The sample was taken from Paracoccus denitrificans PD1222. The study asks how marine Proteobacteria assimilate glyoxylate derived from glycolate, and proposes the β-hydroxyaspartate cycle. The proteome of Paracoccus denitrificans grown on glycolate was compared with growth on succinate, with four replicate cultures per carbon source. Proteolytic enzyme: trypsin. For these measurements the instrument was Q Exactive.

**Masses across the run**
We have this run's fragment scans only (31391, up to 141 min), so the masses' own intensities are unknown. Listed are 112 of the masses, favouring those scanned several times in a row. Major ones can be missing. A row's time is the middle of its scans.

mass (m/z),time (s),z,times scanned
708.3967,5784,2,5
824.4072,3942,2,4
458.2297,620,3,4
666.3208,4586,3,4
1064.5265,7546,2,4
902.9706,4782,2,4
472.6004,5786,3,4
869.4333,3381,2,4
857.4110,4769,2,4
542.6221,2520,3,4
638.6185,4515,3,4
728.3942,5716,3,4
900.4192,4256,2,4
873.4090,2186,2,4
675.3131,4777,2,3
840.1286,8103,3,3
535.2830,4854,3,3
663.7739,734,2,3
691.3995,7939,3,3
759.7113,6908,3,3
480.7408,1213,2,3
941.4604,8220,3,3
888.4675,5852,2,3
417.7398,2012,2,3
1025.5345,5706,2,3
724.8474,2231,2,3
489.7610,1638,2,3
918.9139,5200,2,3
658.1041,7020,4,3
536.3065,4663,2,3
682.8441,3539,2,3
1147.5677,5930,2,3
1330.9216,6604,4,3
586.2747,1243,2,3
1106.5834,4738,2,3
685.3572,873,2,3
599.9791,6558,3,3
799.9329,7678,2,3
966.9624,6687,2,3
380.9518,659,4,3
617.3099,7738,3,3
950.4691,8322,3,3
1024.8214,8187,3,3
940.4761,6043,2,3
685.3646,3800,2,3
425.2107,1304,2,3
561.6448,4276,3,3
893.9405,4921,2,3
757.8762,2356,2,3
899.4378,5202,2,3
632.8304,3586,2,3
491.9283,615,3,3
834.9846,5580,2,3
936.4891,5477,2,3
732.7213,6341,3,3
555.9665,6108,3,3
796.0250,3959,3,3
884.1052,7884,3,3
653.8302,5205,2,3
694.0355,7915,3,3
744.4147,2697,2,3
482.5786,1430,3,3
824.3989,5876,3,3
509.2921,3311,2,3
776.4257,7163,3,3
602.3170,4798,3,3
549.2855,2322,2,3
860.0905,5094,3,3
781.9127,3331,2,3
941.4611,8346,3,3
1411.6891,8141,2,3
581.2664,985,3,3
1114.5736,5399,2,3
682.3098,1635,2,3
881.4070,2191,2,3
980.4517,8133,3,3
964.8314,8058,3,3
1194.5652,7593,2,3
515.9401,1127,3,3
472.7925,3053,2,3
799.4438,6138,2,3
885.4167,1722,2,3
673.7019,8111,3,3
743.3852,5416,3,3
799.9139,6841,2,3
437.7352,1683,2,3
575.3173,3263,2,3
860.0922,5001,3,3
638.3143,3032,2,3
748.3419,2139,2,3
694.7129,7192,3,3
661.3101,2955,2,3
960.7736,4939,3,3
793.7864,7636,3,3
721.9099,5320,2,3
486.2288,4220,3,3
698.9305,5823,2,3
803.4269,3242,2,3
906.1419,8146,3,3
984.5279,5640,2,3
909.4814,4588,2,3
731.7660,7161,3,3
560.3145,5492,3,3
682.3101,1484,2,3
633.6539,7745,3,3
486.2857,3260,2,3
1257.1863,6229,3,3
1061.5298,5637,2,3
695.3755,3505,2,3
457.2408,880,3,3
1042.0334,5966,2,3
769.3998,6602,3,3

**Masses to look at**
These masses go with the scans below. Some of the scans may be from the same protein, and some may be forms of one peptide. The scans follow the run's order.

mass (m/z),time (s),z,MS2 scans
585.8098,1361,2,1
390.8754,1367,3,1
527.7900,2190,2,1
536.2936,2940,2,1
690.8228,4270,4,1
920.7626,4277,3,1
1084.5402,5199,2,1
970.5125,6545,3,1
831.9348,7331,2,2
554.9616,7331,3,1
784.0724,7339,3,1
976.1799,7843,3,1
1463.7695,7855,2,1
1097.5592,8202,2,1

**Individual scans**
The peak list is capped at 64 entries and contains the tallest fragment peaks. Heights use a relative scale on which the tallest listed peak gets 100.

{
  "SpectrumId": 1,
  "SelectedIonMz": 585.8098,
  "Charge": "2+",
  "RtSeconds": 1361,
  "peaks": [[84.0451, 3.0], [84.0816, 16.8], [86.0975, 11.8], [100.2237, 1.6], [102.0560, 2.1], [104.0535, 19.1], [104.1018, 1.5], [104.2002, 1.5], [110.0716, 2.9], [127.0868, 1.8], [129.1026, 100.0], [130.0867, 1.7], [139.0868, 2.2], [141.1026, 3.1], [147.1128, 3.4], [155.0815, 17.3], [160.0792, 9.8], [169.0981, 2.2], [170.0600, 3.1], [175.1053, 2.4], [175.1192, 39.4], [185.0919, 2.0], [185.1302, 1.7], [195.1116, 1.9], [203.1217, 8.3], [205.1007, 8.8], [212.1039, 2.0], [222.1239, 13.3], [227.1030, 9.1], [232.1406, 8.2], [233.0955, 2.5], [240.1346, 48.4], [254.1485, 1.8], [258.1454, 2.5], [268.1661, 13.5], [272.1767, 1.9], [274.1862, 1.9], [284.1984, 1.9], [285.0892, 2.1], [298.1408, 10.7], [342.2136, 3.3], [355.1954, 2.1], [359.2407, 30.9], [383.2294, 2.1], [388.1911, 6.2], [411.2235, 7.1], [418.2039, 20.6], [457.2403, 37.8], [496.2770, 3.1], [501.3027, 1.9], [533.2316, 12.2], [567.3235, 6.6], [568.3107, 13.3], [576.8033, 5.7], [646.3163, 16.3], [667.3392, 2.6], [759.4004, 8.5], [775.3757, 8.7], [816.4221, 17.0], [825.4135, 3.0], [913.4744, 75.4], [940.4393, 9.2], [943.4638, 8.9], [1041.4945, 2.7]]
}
Marked peaks: y1+ +R = 175.1192, y2+ +G = 232.1406, y4+ +GE = 418.2039, y5+ +D = 533.2316, y6+ +L = 646.3163, y7+ +L = 759.4004, y8+ +G = 816.4221, y9+ +P = 913.4744, y9++ = 457.2403, b2+ +EK = 258.1454, b3+ +P = 355.1954, b2-H2O+ = 240.1346, b5-H2O++ = 254.1485, a1+ = 102.0560, parent-H2O++ = 576.8033, int(PG-CO) = 127.0868, int(PG) = 155.0815, int(PGL) = 268.1661, int(GLL) = 284.1984, int(PGLLD) = 496.2770, imm E-H2O = 84.0451, imm K-NH3 = 84.0816, imm L/I = 86.0975
Proposed sequence: EKPGLLDGEGR - 99%

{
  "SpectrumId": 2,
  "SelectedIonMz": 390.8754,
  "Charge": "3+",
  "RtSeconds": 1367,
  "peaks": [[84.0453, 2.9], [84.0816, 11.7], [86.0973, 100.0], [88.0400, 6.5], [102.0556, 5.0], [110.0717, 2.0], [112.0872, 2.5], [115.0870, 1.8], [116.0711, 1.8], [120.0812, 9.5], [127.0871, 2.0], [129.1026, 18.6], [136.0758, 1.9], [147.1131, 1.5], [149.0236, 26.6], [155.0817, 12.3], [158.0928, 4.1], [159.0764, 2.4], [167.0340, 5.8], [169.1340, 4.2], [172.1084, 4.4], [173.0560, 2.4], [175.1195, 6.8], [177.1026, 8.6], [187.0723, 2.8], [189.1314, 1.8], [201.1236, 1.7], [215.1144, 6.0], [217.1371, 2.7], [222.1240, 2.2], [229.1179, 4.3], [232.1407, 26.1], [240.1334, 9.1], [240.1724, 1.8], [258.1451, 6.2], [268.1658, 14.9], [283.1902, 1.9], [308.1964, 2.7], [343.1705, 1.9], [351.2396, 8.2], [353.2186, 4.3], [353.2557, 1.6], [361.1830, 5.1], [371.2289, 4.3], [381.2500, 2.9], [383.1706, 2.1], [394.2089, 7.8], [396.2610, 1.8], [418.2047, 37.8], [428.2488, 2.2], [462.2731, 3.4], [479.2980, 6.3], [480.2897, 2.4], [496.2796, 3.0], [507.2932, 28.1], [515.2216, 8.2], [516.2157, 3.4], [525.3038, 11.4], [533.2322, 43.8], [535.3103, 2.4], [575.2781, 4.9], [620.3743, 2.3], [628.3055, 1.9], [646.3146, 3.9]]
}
Same neutral mass as scan 1, at another charge and at about the same time. Recurring here: that scan's b2+, y1+, y2+, y4+, y5+ and y6+.
Marked peaks: y1+ +R = 175.1195, y2+ +G = 232.1407, y3+ +E = 361.1830, y4+ +G = 418.2047, y5+ +D = 533.2322, y6+ +L = 646.3146, b2+ +EK = 258.1451, b5+ +PGL = 525.3038, y1-NH3+ = 158.0928, y2-NH3+ = 215.1144, y3-H2O+ = 343.1705, y5-H2O+ = 515.2216, y6-H2O+ = 628.3055, b2-H2O+ = 240.1334, b4-H2O+ = 394.2089, b5-H2O+ = 507.2932, b6-H2O+ = 620.3743, a1+ = 102.0556, int(PG-CO) = 127.0871, int(PG) = 155.0817, int(GE-CO) = 159.0764, int(DG) = 173.0560, int(GE) = 187.0723, int(LD-CO) = 201.1236, int(LD) = 229.1179, int(PGL) = 268.1658, int(PGLL) = 381.2500, int(KPGL) = 396.2610, int(PGLLD) = 496.2796, imm E-H2O = 84.0453, imm K-NH3 = 84.0816, imm L/I = 86.0973, imm D = 88.0400, imm R-NH3 = 112.0872
Proposed sequence: EKPGLLDGEGR - 99%

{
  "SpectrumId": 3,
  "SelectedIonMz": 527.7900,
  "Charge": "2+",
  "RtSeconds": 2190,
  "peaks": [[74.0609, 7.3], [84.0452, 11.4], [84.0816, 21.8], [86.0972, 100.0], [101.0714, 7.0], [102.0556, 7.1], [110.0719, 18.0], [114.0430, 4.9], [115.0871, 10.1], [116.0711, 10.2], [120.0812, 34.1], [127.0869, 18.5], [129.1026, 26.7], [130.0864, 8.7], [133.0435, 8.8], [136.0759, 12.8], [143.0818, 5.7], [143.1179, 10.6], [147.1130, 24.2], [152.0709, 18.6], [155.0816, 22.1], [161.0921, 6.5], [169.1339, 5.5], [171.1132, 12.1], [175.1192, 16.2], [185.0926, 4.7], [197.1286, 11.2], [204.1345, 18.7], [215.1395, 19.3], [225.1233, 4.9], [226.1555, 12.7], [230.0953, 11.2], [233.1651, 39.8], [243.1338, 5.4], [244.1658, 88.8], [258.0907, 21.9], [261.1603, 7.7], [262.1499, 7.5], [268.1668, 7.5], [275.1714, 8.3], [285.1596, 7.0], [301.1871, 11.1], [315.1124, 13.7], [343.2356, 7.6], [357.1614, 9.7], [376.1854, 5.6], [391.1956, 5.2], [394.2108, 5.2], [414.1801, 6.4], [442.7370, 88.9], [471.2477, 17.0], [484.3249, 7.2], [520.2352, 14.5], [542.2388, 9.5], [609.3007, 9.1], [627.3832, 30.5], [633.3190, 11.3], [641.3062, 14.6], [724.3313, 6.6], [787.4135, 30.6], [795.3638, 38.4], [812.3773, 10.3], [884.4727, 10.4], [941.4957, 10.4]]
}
Marked peaks: y1+ +K = 147.1130, y2+ +P = 244.1658, y3+ +V = 343.2356, y6+ +VGQ = 627.3832, y7+ +C(cam) = 787.4135, y7++ = 394.2108, y8+ +P = 884.4727, y8++ = 442.7370, y9+ +G = 941.4957, y9++ = 471.2477, b2+ +LG = 171.1132, b3+ +P = 268.1668, y1-H2O+ = 129.1026, y1-NH3+ = 130.0864, y2-H2O+ = 226.1555, a2+ = 143.1179, int(GP-CO) = 127.0869, int(GP) = 155.0816, int(VP-CO) = 169.1339, int(VP) = 197.1286, int(PC(cam)-CO) = 230.0953, int(PC(cam)) = 258.0907, int(GPC(cam)) = 315.1124, int(PC(cam)V) = 357.1614, int(GPC(cam)V) = 414.1801, int(PC(cam)VGQ) = 542.2388, int(PC(cam)VGQV) = 641.3062, imm Q-NH3 = 84.0452, imm K-NH3 = 84.0816, imm L/I = 86.0972, imm Q = 101.0714, imm C(cam) = 133.0435
Proposed sequence: LGPC(cam)VGQVPK - 99%

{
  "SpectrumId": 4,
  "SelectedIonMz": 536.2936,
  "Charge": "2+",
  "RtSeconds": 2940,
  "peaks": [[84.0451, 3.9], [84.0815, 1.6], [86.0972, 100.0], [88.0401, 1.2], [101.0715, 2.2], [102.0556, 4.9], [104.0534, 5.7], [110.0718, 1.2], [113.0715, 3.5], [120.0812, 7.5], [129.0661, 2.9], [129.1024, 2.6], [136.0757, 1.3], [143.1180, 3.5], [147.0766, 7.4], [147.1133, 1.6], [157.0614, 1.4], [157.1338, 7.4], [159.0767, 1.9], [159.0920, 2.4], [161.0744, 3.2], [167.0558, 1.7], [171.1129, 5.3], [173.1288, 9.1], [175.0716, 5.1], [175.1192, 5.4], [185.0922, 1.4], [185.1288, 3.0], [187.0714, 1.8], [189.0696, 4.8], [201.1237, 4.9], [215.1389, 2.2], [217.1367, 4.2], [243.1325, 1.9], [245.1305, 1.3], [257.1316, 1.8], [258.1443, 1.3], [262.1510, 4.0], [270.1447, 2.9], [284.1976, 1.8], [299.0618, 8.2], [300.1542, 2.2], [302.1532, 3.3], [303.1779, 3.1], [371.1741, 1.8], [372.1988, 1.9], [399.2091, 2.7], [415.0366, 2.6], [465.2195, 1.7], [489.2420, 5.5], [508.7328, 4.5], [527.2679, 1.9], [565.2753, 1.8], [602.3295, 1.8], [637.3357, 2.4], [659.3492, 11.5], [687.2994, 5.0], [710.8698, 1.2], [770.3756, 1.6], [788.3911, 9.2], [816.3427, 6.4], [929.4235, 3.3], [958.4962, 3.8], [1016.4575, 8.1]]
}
Marked peaks: y1+ +R = 175.1192, y2+ +Q = 303.1779, y4+ +GE = 489.2420, y5+ +L = 602.3295, y6+ +G = 659.3492, y7+ +E = 788.3911, y9+ +GI = 958.4962, b2+ +LG = 171.1129, b3+ +I = 284.1976, y7-H2O+ = 770.3756, a2+ = 143.1180, int(EG-CO) = 159.0767, int(EG) = 187.0714, int(IE-CO) = 215.1389, int(IE) = 243.1325, int(GIE) = 300.1542, imm E-H2O = 84.0451, imm L/I = 86.0972, imm Q = 101.0715, imm E = 102.0556
Proposed sequence: LGIEGLGEQR - 99%
Another precursor seems to contribute: SSIGMISLEC(cam)QHSR [z=3] - b2+ = 175.0716, y2+ = 262.1510, y3+ = 399.2091, y4+ = 527.2679, y5+ = 687.2994, y6+ = 816.3427, y7+ = 929.4235, y8+ = 1016.4575

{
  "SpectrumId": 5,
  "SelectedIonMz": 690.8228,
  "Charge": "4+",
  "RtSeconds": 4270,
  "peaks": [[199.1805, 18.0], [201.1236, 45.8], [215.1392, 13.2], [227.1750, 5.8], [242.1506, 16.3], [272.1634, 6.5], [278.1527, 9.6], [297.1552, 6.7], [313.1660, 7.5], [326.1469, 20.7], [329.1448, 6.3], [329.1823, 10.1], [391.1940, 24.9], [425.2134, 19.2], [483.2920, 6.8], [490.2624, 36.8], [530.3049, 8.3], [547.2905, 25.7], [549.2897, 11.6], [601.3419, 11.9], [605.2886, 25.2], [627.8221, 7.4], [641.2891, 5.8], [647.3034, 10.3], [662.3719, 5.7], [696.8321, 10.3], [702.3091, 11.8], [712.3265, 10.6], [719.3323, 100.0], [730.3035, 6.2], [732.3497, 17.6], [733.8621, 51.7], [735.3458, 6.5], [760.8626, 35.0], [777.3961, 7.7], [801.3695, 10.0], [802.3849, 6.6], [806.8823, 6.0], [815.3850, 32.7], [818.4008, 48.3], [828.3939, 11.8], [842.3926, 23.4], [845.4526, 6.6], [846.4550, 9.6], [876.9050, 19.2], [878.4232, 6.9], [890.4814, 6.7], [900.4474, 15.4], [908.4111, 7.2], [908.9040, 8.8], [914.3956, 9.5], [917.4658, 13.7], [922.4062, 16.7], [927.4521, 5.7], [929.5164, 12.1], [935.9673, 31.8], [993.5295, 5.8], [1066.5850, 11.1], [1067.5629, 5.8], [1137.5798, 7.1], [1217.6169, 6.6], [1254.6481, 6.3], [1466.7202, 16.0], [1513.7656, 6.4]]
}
Marked peaks: y3+ +SER = 391.1940, y4+ +V = 490.2624, y5+ +D = 605.2886, y6+ +N = 719.3323, y7+ +V = 818.4008, y8+ +V = 917.4658, b3+ +TSH = 326.1469, b4+ +V = 425.2134, b6+ +SE = 641.2891, b7+ +A = 712.3265, b9+ +MA = 914.3956, b12++ +LEH = 647.3034, b13++ +V = 696.8321, b14++ +A = 732.3497, b15++ +G = 760.8626, b16++ +Y = 842.3926, b17++ +C(cam) = 922.4062, y6-NH3+ = 702.3091, y7-NH3+ = 801.3695, y8-NH3+ = 900.4474, int(VND) = 329.1448
Proposed sequence: TSHVSEAMALEHVAGYC(cam)VVNDVSER - 99%
Another precursor seems to contribute: TVAGIYPDGMHNTIAGALNR [z=3] - b2+ = 201.1236, b4+ = 329.1823, y5+ = 530.3049, y6+ = 601.3419, y9+ = 929.5164, y14+ = 1466.7202

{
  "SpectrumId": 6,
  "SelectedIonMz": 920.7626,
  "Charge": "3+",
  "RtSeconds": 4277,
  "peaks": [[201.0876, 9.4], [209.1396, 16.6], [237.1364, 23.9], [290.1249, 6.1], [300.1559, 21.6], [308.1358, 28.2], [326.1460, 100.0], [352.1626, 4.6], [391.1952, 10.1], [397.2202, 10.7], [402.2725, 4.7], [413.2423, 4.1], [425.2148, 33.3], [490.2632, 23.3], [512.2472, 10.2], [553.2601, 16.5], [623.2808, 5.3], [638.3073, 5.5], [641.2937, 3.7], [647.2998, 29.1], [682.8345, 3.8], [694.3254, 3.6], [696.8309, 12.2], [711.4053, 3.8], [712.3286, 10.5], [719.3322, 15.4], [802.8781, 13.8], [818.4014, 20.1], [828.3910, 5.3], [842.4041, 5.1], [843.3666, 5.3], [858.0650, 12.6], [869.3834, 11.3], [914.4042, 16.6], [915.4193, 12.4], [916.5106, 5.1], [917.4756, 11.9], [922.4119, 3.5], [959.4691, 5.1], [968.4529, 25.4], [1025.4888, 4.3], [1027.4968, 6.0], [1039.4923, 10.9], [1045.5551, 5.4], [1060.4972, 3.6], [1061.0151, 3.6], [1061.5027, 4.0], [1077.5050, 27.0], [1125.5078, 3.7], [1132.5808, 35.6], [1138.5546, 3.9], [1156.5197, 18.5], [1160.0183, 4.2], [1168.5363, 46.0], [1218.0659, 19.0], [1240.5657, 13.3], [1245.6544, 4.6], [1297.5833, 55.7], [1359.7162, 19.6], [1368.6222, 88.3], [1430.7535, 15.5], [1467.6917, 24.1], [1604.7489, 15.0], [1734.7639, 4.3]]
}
Same neutral mass as scan 5, at another charge and at about the same time. Shared peaks include scan 5's b12++, b13++, b17++, y3+, y4+, y6+, y7+ and y8+.
Marked peaks: y3+ +SER = 391.1952, y4+ +V = 490.2632, y6+ +ND = 719.3322, y7+ +V = 818.4014, y8+ +V = 917.4756, y9+ +C(cam) = 1077.5050, y10+ +Y = 1240.5657, y11+ +G = 1297.5833, y12+ +A = 1368.6222, y13+ +V = 1467.6917, y14+ +H = 1604.7489, y14++ = 802.8781, y17++ +ALE = 959.4691, y19++ +AM = 1060.4972, y21++ +SE = 1168.5363, y22++ +V = 1218.0659, y23+++ +H = 858.0650, b3+ +TSH = 326.1460, b4+ +V = 425.2148, b5+ +S = 512.2472, b6+ +E = 641.2937, b7+ +A = 712.3286, b8+ +M = 843.3666, b9+ +A = 914.4042, b10+ +L = 1027.4968, b12++ +EH = 647.2998, b13++ +V = 696.8309, b17++ = 922.4119, y21-NH3++ = 1160.0183, b3-H2O+ = 308.1358, b6-H2O+ = 623.2808, a4+ = 397.2202, int(EA) = 201.0876, int(HV-CO) = 209.1396, int(HV) = 237.1364
Proposed sequence: TSHVSEAMALEHVAGYC(cam)VVNDVSER - 99%

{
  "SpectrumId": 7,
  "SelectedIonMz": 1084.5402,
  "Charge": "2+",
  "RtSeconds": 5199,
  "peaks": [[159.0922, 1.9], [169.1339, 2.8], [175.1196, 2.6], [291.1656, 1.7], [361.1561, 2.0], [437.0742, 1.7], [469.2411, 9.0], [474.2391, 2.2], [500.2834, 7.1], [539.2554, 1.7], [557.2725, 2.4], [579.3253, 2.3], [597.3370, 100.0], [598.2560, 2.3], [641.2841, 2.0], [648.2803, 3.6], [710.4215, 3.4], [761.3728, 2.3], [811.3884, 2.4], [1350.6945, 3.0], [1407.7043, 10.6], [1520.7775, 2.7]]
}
Marked peaks: y5+ = 500.2834, y6+ +P = 597.3370, y7+ +I = 710.4215, y13+ = 1350.6945, y14+ +G = 1407.7043, y15+ +I = 1520.7775, b5+ = 648.2803, b6+ +I = 761.3728, int(SC(cam)I) = 361.1561, int(SC(cam)II) = 474.2391, imm W = 159.0922
Proposed sequence: WTSC(cam)IIGPDDDVVIPPGAQK - 90%

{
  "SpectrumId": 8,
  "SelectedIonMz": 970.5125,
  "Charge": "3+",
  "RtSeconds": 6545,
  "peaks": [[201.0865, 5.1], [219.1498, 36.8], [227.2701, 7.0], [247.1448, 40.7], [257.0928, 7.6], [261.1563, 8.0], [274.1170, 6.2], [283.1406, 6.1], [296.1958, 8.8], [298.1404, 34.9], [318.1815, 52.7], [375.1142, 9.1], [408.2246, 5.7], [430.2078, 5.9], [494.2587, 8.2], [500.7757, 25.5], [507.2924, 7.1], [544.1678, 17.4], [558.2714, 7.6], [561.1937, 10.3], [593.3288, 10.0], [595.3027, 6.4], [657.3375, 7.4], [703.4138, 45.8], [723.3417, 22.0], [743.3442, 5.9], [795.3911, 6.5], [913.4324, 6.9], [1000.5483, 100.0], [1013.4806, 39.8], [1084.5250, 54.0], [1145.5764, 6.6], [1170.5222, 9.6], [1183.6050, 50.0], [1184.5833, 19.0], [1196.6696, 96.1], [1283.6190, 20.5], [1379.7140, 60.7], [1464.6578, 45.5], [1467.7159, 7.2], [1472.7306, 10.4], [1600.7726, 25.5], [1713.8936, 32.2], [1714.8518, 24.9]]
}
Marked peaks: y2+ +NK = 261.1563, y3+ +F = 408.2246, y4+ +V = 507.2924, y6+ +PV = 703.4138, y9+ +PAE = 1000.5483, y9++ = 500.7757, y11+ +PV = 1196.6696, b2+ +FV = 247.1448, b3+ +A = 318.1815, b14+ = 1472.7306, b16+ +AG = 1600.7726, b11-NH3+ = 1184.5833, a2+ = 219.1498, int(AE) = 201.0865, int(PVV) = 296.1958, int(PAE) = 298.1404, int(PVPAE) = 494.2587, int(PAEPVV) = 593.3288
Proposed sequence: FVAIGLNYADHAAEAGLPVPAEPVVFNK - 90%

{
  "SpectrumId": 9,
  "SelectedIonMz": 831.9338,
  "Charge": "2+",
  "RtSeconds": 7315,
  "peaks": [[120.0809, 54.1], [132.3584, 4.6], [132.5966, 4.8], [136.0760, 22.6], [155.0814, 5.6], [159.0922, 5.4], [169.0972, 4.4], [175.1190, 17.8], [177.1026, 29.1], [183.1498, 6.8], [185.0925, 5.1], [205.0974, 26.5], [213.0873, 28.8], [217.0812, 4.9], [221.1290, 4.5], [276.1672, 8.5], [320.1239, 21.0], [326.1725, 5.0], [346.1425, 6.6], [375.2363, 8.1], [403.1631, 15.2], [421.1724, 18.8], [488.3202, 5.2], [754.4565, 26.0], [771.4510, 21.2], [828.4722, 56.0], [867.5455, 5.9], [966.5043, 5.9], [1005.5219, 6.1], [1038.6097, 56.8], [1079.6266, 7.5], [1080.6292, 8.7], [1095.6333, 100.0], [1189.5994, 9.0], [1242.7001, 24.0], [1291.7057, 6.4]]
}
Marked peaks: y1+ +R = 175.1190, y2+ +T = 276.1672, y3+ +V = 375.2363, y4+ +L = 488.3202, y6+ +PW = 771.4510, y7+ +G = 828.4722, y9+ +PI = 1038.6097, y10+ +G = 1095.6333, y11+ +F = 1242.7001, b2+ +GF = 205.0974, b3+ +D = 320.1239, b4+ +T = 421.1724, b4-H2O+ = 403.1631, a2+ = 177.1026, int(GP) = 155.0814, int(DT) = 217.0812, imm F = 120.0809, imm W = 159.0922
Proposed sequence: GFDTFGPIGPWLVTR - 99%

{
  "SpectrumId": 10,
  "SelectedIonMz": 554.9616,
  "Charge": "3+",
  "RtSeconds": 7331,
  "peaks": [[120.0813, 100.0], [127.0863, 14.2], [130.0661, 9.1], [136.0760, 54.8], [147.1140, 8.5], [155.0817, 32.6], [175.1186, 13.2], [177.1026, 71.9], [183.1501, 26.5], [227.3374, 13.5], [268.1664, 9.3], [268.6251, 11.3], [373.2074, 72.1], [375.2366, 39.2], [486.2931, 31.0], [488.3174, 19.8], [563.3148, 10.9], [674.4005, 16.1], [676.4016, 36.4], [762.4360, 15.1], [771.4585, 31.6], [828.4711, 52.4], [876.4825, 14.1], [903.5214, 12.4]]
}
Same neutral mass as scan 9, in a different charge state and at about the same time. Shared peaks include that scan's y1+, y3+, y4+, y6+ and y7+.
Marked peaks: y1+ +R = 175.1186, y3+ +VT = 375.2366, y4+ +L = 488.3174, y5+ +W = 674.4005, y6+ +P = 771.4585, y7+ +G = 828.4711, a2+ = 177.1026, int(GP-CO) = 127.0863, int(GP) = 155.0817, int(GPI) = 268.1664, imm F = 120.0813
Proposed sequence: GFDTFGPIGPWLVTR - 90%
Another precursor seems to contribute: KSVFTLLNYILPEK [z=3] - y1+ = 147.1140, y3+ = 373.2074, y4+ = 486.2931, b5+ = 563.3148, b6+ = 676.4016, y6+ = 762.4360, y7+ = 876.4825

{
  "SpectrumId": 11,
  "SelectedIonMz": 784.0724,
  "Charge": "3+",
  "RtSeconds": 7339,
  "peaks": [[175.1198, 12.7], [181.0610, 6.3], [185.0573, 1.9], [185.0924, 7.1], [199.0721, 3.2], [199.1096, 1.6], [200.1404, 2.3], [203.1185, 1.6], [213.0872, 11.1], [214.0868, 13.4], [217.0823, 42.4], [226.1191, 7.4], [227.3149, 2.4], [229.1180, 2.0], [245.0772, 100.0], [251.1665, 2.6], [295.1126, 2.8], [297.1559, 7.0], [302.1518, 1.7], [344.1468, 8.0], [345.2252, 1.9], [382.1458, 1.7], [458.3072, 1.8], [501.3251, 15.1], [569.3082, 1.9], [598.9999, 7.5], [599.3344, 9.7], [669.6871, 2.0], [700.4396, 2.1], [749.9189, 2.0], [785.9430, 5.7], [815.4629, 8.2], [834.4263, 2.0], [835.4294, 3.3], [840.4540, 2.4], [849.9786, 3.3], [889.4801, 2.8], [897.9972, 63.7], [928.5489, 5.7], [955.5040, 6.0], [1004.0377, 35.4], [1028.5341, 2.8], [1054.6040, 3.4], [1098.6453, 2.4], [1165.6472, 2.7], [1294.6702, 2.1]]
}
Marked peaks: y1+ +R = 175.1198, y4+ +GLR = 501.3251, y4++ = 251.1665, y12++ = 749.9189, y15++ +PQA = 897.9972, y16++ +D = 955.5040, y17++ +P = 1004.0377, b2+ +DE = 245.0772, b3+ +V = 344.1468, y15-NH3++ = 889.4801, a2+ = 217.0823, int(PD-CO) = 185.0924, int(PD) = 213.0872, int(PQ) = 226.1191, int(EV) = 229.1180, int(PQA) = 297.1559
Proposed sequence: DEVPDPQALELWLEVDGLRR - 90%

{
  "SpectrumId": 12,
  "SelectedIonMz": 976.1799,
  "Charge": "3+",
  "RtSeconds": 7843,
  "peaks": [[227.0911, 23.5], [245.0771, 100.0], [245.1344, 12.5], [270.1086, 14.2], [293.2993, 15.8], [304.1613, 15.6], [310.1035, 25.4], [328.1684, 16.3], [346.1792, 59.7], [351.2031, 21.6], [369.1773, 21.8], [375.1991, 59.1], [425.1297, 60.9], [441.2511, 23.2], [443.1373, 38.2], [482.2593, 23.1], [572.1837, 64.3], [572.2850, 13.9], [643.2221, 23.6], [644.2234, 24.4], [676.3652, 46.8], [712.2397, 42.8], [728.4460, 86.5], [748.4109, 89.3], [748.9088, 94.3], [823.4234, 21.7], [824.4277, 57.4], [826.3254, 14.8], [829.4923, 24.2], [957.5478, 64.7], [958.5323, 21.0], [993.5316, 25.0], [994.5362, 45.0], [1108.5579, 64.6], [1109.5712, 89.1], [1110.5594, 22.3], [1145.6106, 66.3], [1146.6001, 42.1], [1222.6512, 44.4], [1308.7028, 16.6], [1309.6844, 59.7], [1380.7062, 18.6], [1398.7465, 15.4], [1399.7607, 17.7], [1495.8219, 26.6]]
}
Marked peaks: y6+ = 728.4460, y7+ +T = 829.4923, y9+ +GA = 957.5478, y11+ +GM = 1145.6106, y14+ +PGV = 1398.7465, y15+ +P = 1495.8219, y15++ = 748.4109, b2+ +LM = 245.1344, b3+ +T = 346.1792, b3-H2O+ = 328.1684, b4-H2O+ = 441.2511, b5-H2O+ = 572.2850, int(PGD) = 270.1086, int(PPGV) = 351.2031, int(PGDV) = 369.1773, int(PGDVI) = 482.2593, y15++ isotope = 748.9088, y14+ isotope = 1399.7607
Proposed sequence: LMTLMPGDVITTGTPPGVGMGATPPVFLR - 90%

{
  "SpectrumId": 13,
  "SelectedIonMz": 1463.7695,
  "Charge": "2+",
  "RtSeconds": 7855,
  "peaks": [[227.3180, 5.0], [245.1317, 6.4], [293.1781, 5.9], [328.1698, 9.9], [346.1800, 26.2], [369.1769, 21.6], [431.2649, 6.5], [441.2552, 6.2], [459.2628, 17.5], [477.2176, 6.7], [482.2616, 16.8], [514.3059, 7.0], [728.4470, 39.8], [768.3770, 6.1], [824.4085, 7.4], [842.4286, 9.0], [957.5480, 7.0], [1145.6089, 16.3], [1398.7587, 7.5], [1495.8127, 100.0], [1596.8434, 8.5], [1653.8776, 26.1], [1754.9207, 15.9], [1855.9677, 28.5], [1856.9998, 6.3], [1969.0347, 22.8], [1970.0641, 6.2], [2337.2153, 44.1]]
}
Same neutral mass as scan 12, at another charge and at about the same time. The peaks in common include that scan's b2+, b3+, y6+, y9+, y11+, y14+ and y15+.
Marked peaks: y6+ = 728.4470, y9+ +GAT = 957.5480, y11+ +GM = 1145.6089, y14+ +PGV = 1398.7587, y15+ +P = 1495.8127, y16+ +T = 1596.8434, y17+ +G = 1653.8776, y18+ +T = 1754.9207, y19+ +T = 1855.9677, y20+ +I = 1969.0347, y24+ = 2337.2153, b2+ +LM = 245.1317, b3+ +T = 346.1800, b4+ +L = 459.2628, b3-H2O+ = 328.1698, b4-H2O+ = 441.2552, a4+ = 431.2649, int(PGDV) = 369.1769, int(MTLM) = 477.2176, int(PGDVI) = 482.2616
Proposed sequence: LMTLMPGDVITTGTPPGVGMGATPPVFLR - 99%

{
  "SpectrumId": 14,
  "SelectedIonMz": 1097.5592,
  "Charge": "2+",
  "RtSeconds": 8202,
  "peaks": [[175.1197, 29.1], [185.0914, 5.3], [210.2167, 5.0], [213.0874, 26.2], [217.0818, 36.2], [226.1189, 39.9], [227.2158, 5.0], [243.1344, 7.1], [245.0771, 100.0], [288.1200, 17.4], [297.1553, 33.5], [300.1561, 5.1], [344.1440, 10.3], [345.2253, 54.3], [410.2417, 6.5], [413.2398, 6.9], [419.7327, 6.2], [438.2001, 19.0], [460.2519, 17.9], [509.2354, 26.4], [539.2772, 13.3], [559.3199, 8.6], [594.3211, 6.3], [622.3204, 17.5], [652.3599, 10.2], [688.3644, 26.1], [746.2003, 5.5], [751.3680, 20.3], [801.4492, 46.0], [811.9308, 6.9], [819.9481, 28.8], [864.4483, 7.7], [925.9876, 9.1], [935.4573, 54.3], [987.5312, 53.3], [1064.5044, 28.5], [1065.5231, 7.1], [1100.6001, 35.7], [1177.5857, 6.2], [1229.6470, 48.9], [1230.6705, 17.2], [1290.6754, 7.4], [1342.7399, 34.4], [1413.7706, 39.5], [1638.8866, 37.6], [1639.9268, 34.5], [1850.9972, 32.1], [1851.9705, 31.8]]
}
Compared with scan 11, the neutral mass is about 156.09 Da lighter. Shared peaks include that scan's b2+, b3+ and y1+. Moved by the same mass, divided by the ion's charge: scan 11's y4+ to 345.2253 (y3+ here), y15++ to 819.9481 (y14++ here), y17++ to 925.9876 (y16++ here).
Marked peaks: y1+ +R = 175.1197, y3+ +GL = 345.2253, y4+ +D = 460.2519, y5+ +V = 559.3199, y6+ +E = 688.3644, y7+ +L = 801.4492, y8+ +W = 987.5312, y9+ +L = 1100.6001, y10+ +E = 1229.6470, y11+ +L = 1342.7399, y12+ +A = 1413.7706, y14+ +PQ = 1638.8866, y14++ = 819.9481, y16++ +PD = 925.9876, b2+ +DE = 245.0771, b3+ +V = 344.1440, a2+ = 217.0818, int(PD-CO) = 185.0914, int(PD) = 213.0874, int(PQ) = 226.1189, int(LE) = 243.1344, int(PQA) = 297.1553, int(PQAL) = 410.2417, int(PDPQ) = 438.2001, int(PDPQA) = 509.2354, int(PDPQAL) = 622.3204
Proposed sequence: DEVPDPQALELWLEVDGLR - 99%

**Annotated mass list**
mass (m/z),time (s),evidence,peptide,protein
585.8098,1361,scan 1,EKPGLLDGEGR,5-carboxymethyl-2-hydroxymuconate delta-isomerase (A1B5P3)
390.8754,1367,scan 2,EKPGLLDGEGR,5-carboxymethyl-2-hydroxymuconate delta-isomerase (A1B5P3)
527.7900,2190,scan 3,LGPC(cam)VGQVPK,5-carboxymethyl-2-hydroxymuconate delta-isomerase (A1B5P3)
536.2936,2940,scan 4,LGIEGLGEQR,5-carboxymethyl-2-hydroxymuconate delta-isomerase (A1B5P3)
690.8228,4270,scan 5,TSHVSEAMALEHVAGYC(cam)VVNDVSER,5-carboxymethyl-2-hydroxymuconate delta-isomerase (A1B5P3)
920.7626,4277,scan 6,TSHVSEAMALEHVAGYC(cam)VVNDVSER,5-carboxymethyl-2-hydroxymuconate delta-isomerase (A1B5P3)
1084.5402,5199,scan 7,WTSC(cam)IIGPDDDVVIPPGAQK,5-carboxymethyl-2-hydroxymuconate delta-isomerase (A1B5P3)
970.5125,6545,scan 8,FVAIGLNYADHAAEAGLPVPAEPVVFNK,5-carboxymethyl-2-hydroxymuconate delta-isomerase (A1B5P3)
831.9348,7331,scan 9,GFDTFGPIGPWLVTR,5-carboxymethyl-2-hydroxymuconate delta-isomerase (A1B5P3)
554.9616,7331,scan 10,GFDTFGPIGPWLVTR,5-carboxymethyl-2-hydroxymuconate delta-isomerase (A1B5P3)
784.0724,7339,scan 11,DEVPDPQALELWLEVDGLRR,5-carboxymethyl-2-hydroxymuconate delta-isomerase (A1B5P3)
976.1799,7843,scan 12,LMTLMPGDVITTGTPPGVGMGATPPVFLR,5-carboxymethyl-2-hydroxymuconate delta-isomerase (A1B5P3)
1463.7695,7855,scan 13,LMTLMPGDVITTGTPPGVGMGATPPVFLR,5-carboxymethyl-2-hydroxymuconate delta-isomerase (A1B5P3)
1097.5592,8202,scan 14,DEVPDPQALELWLEVDGLR,5-carboxymethyl-2-hydroxymuconate delta-isomerase (A1B5P3)

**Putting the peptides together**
- Scans 1, 2, 3, 4, 5, 6, 7, 8, 9, 10, 11, 12, 13 and 14: 10 peptides of 5-carboxymethyl-2-hydroxymuconate delta-isomerase (Pden_2753, A1B5P3). These scans cover residues 12-22, 63-120, 135-159, 174-208, 230-258 and 265-274 of its 281 residues.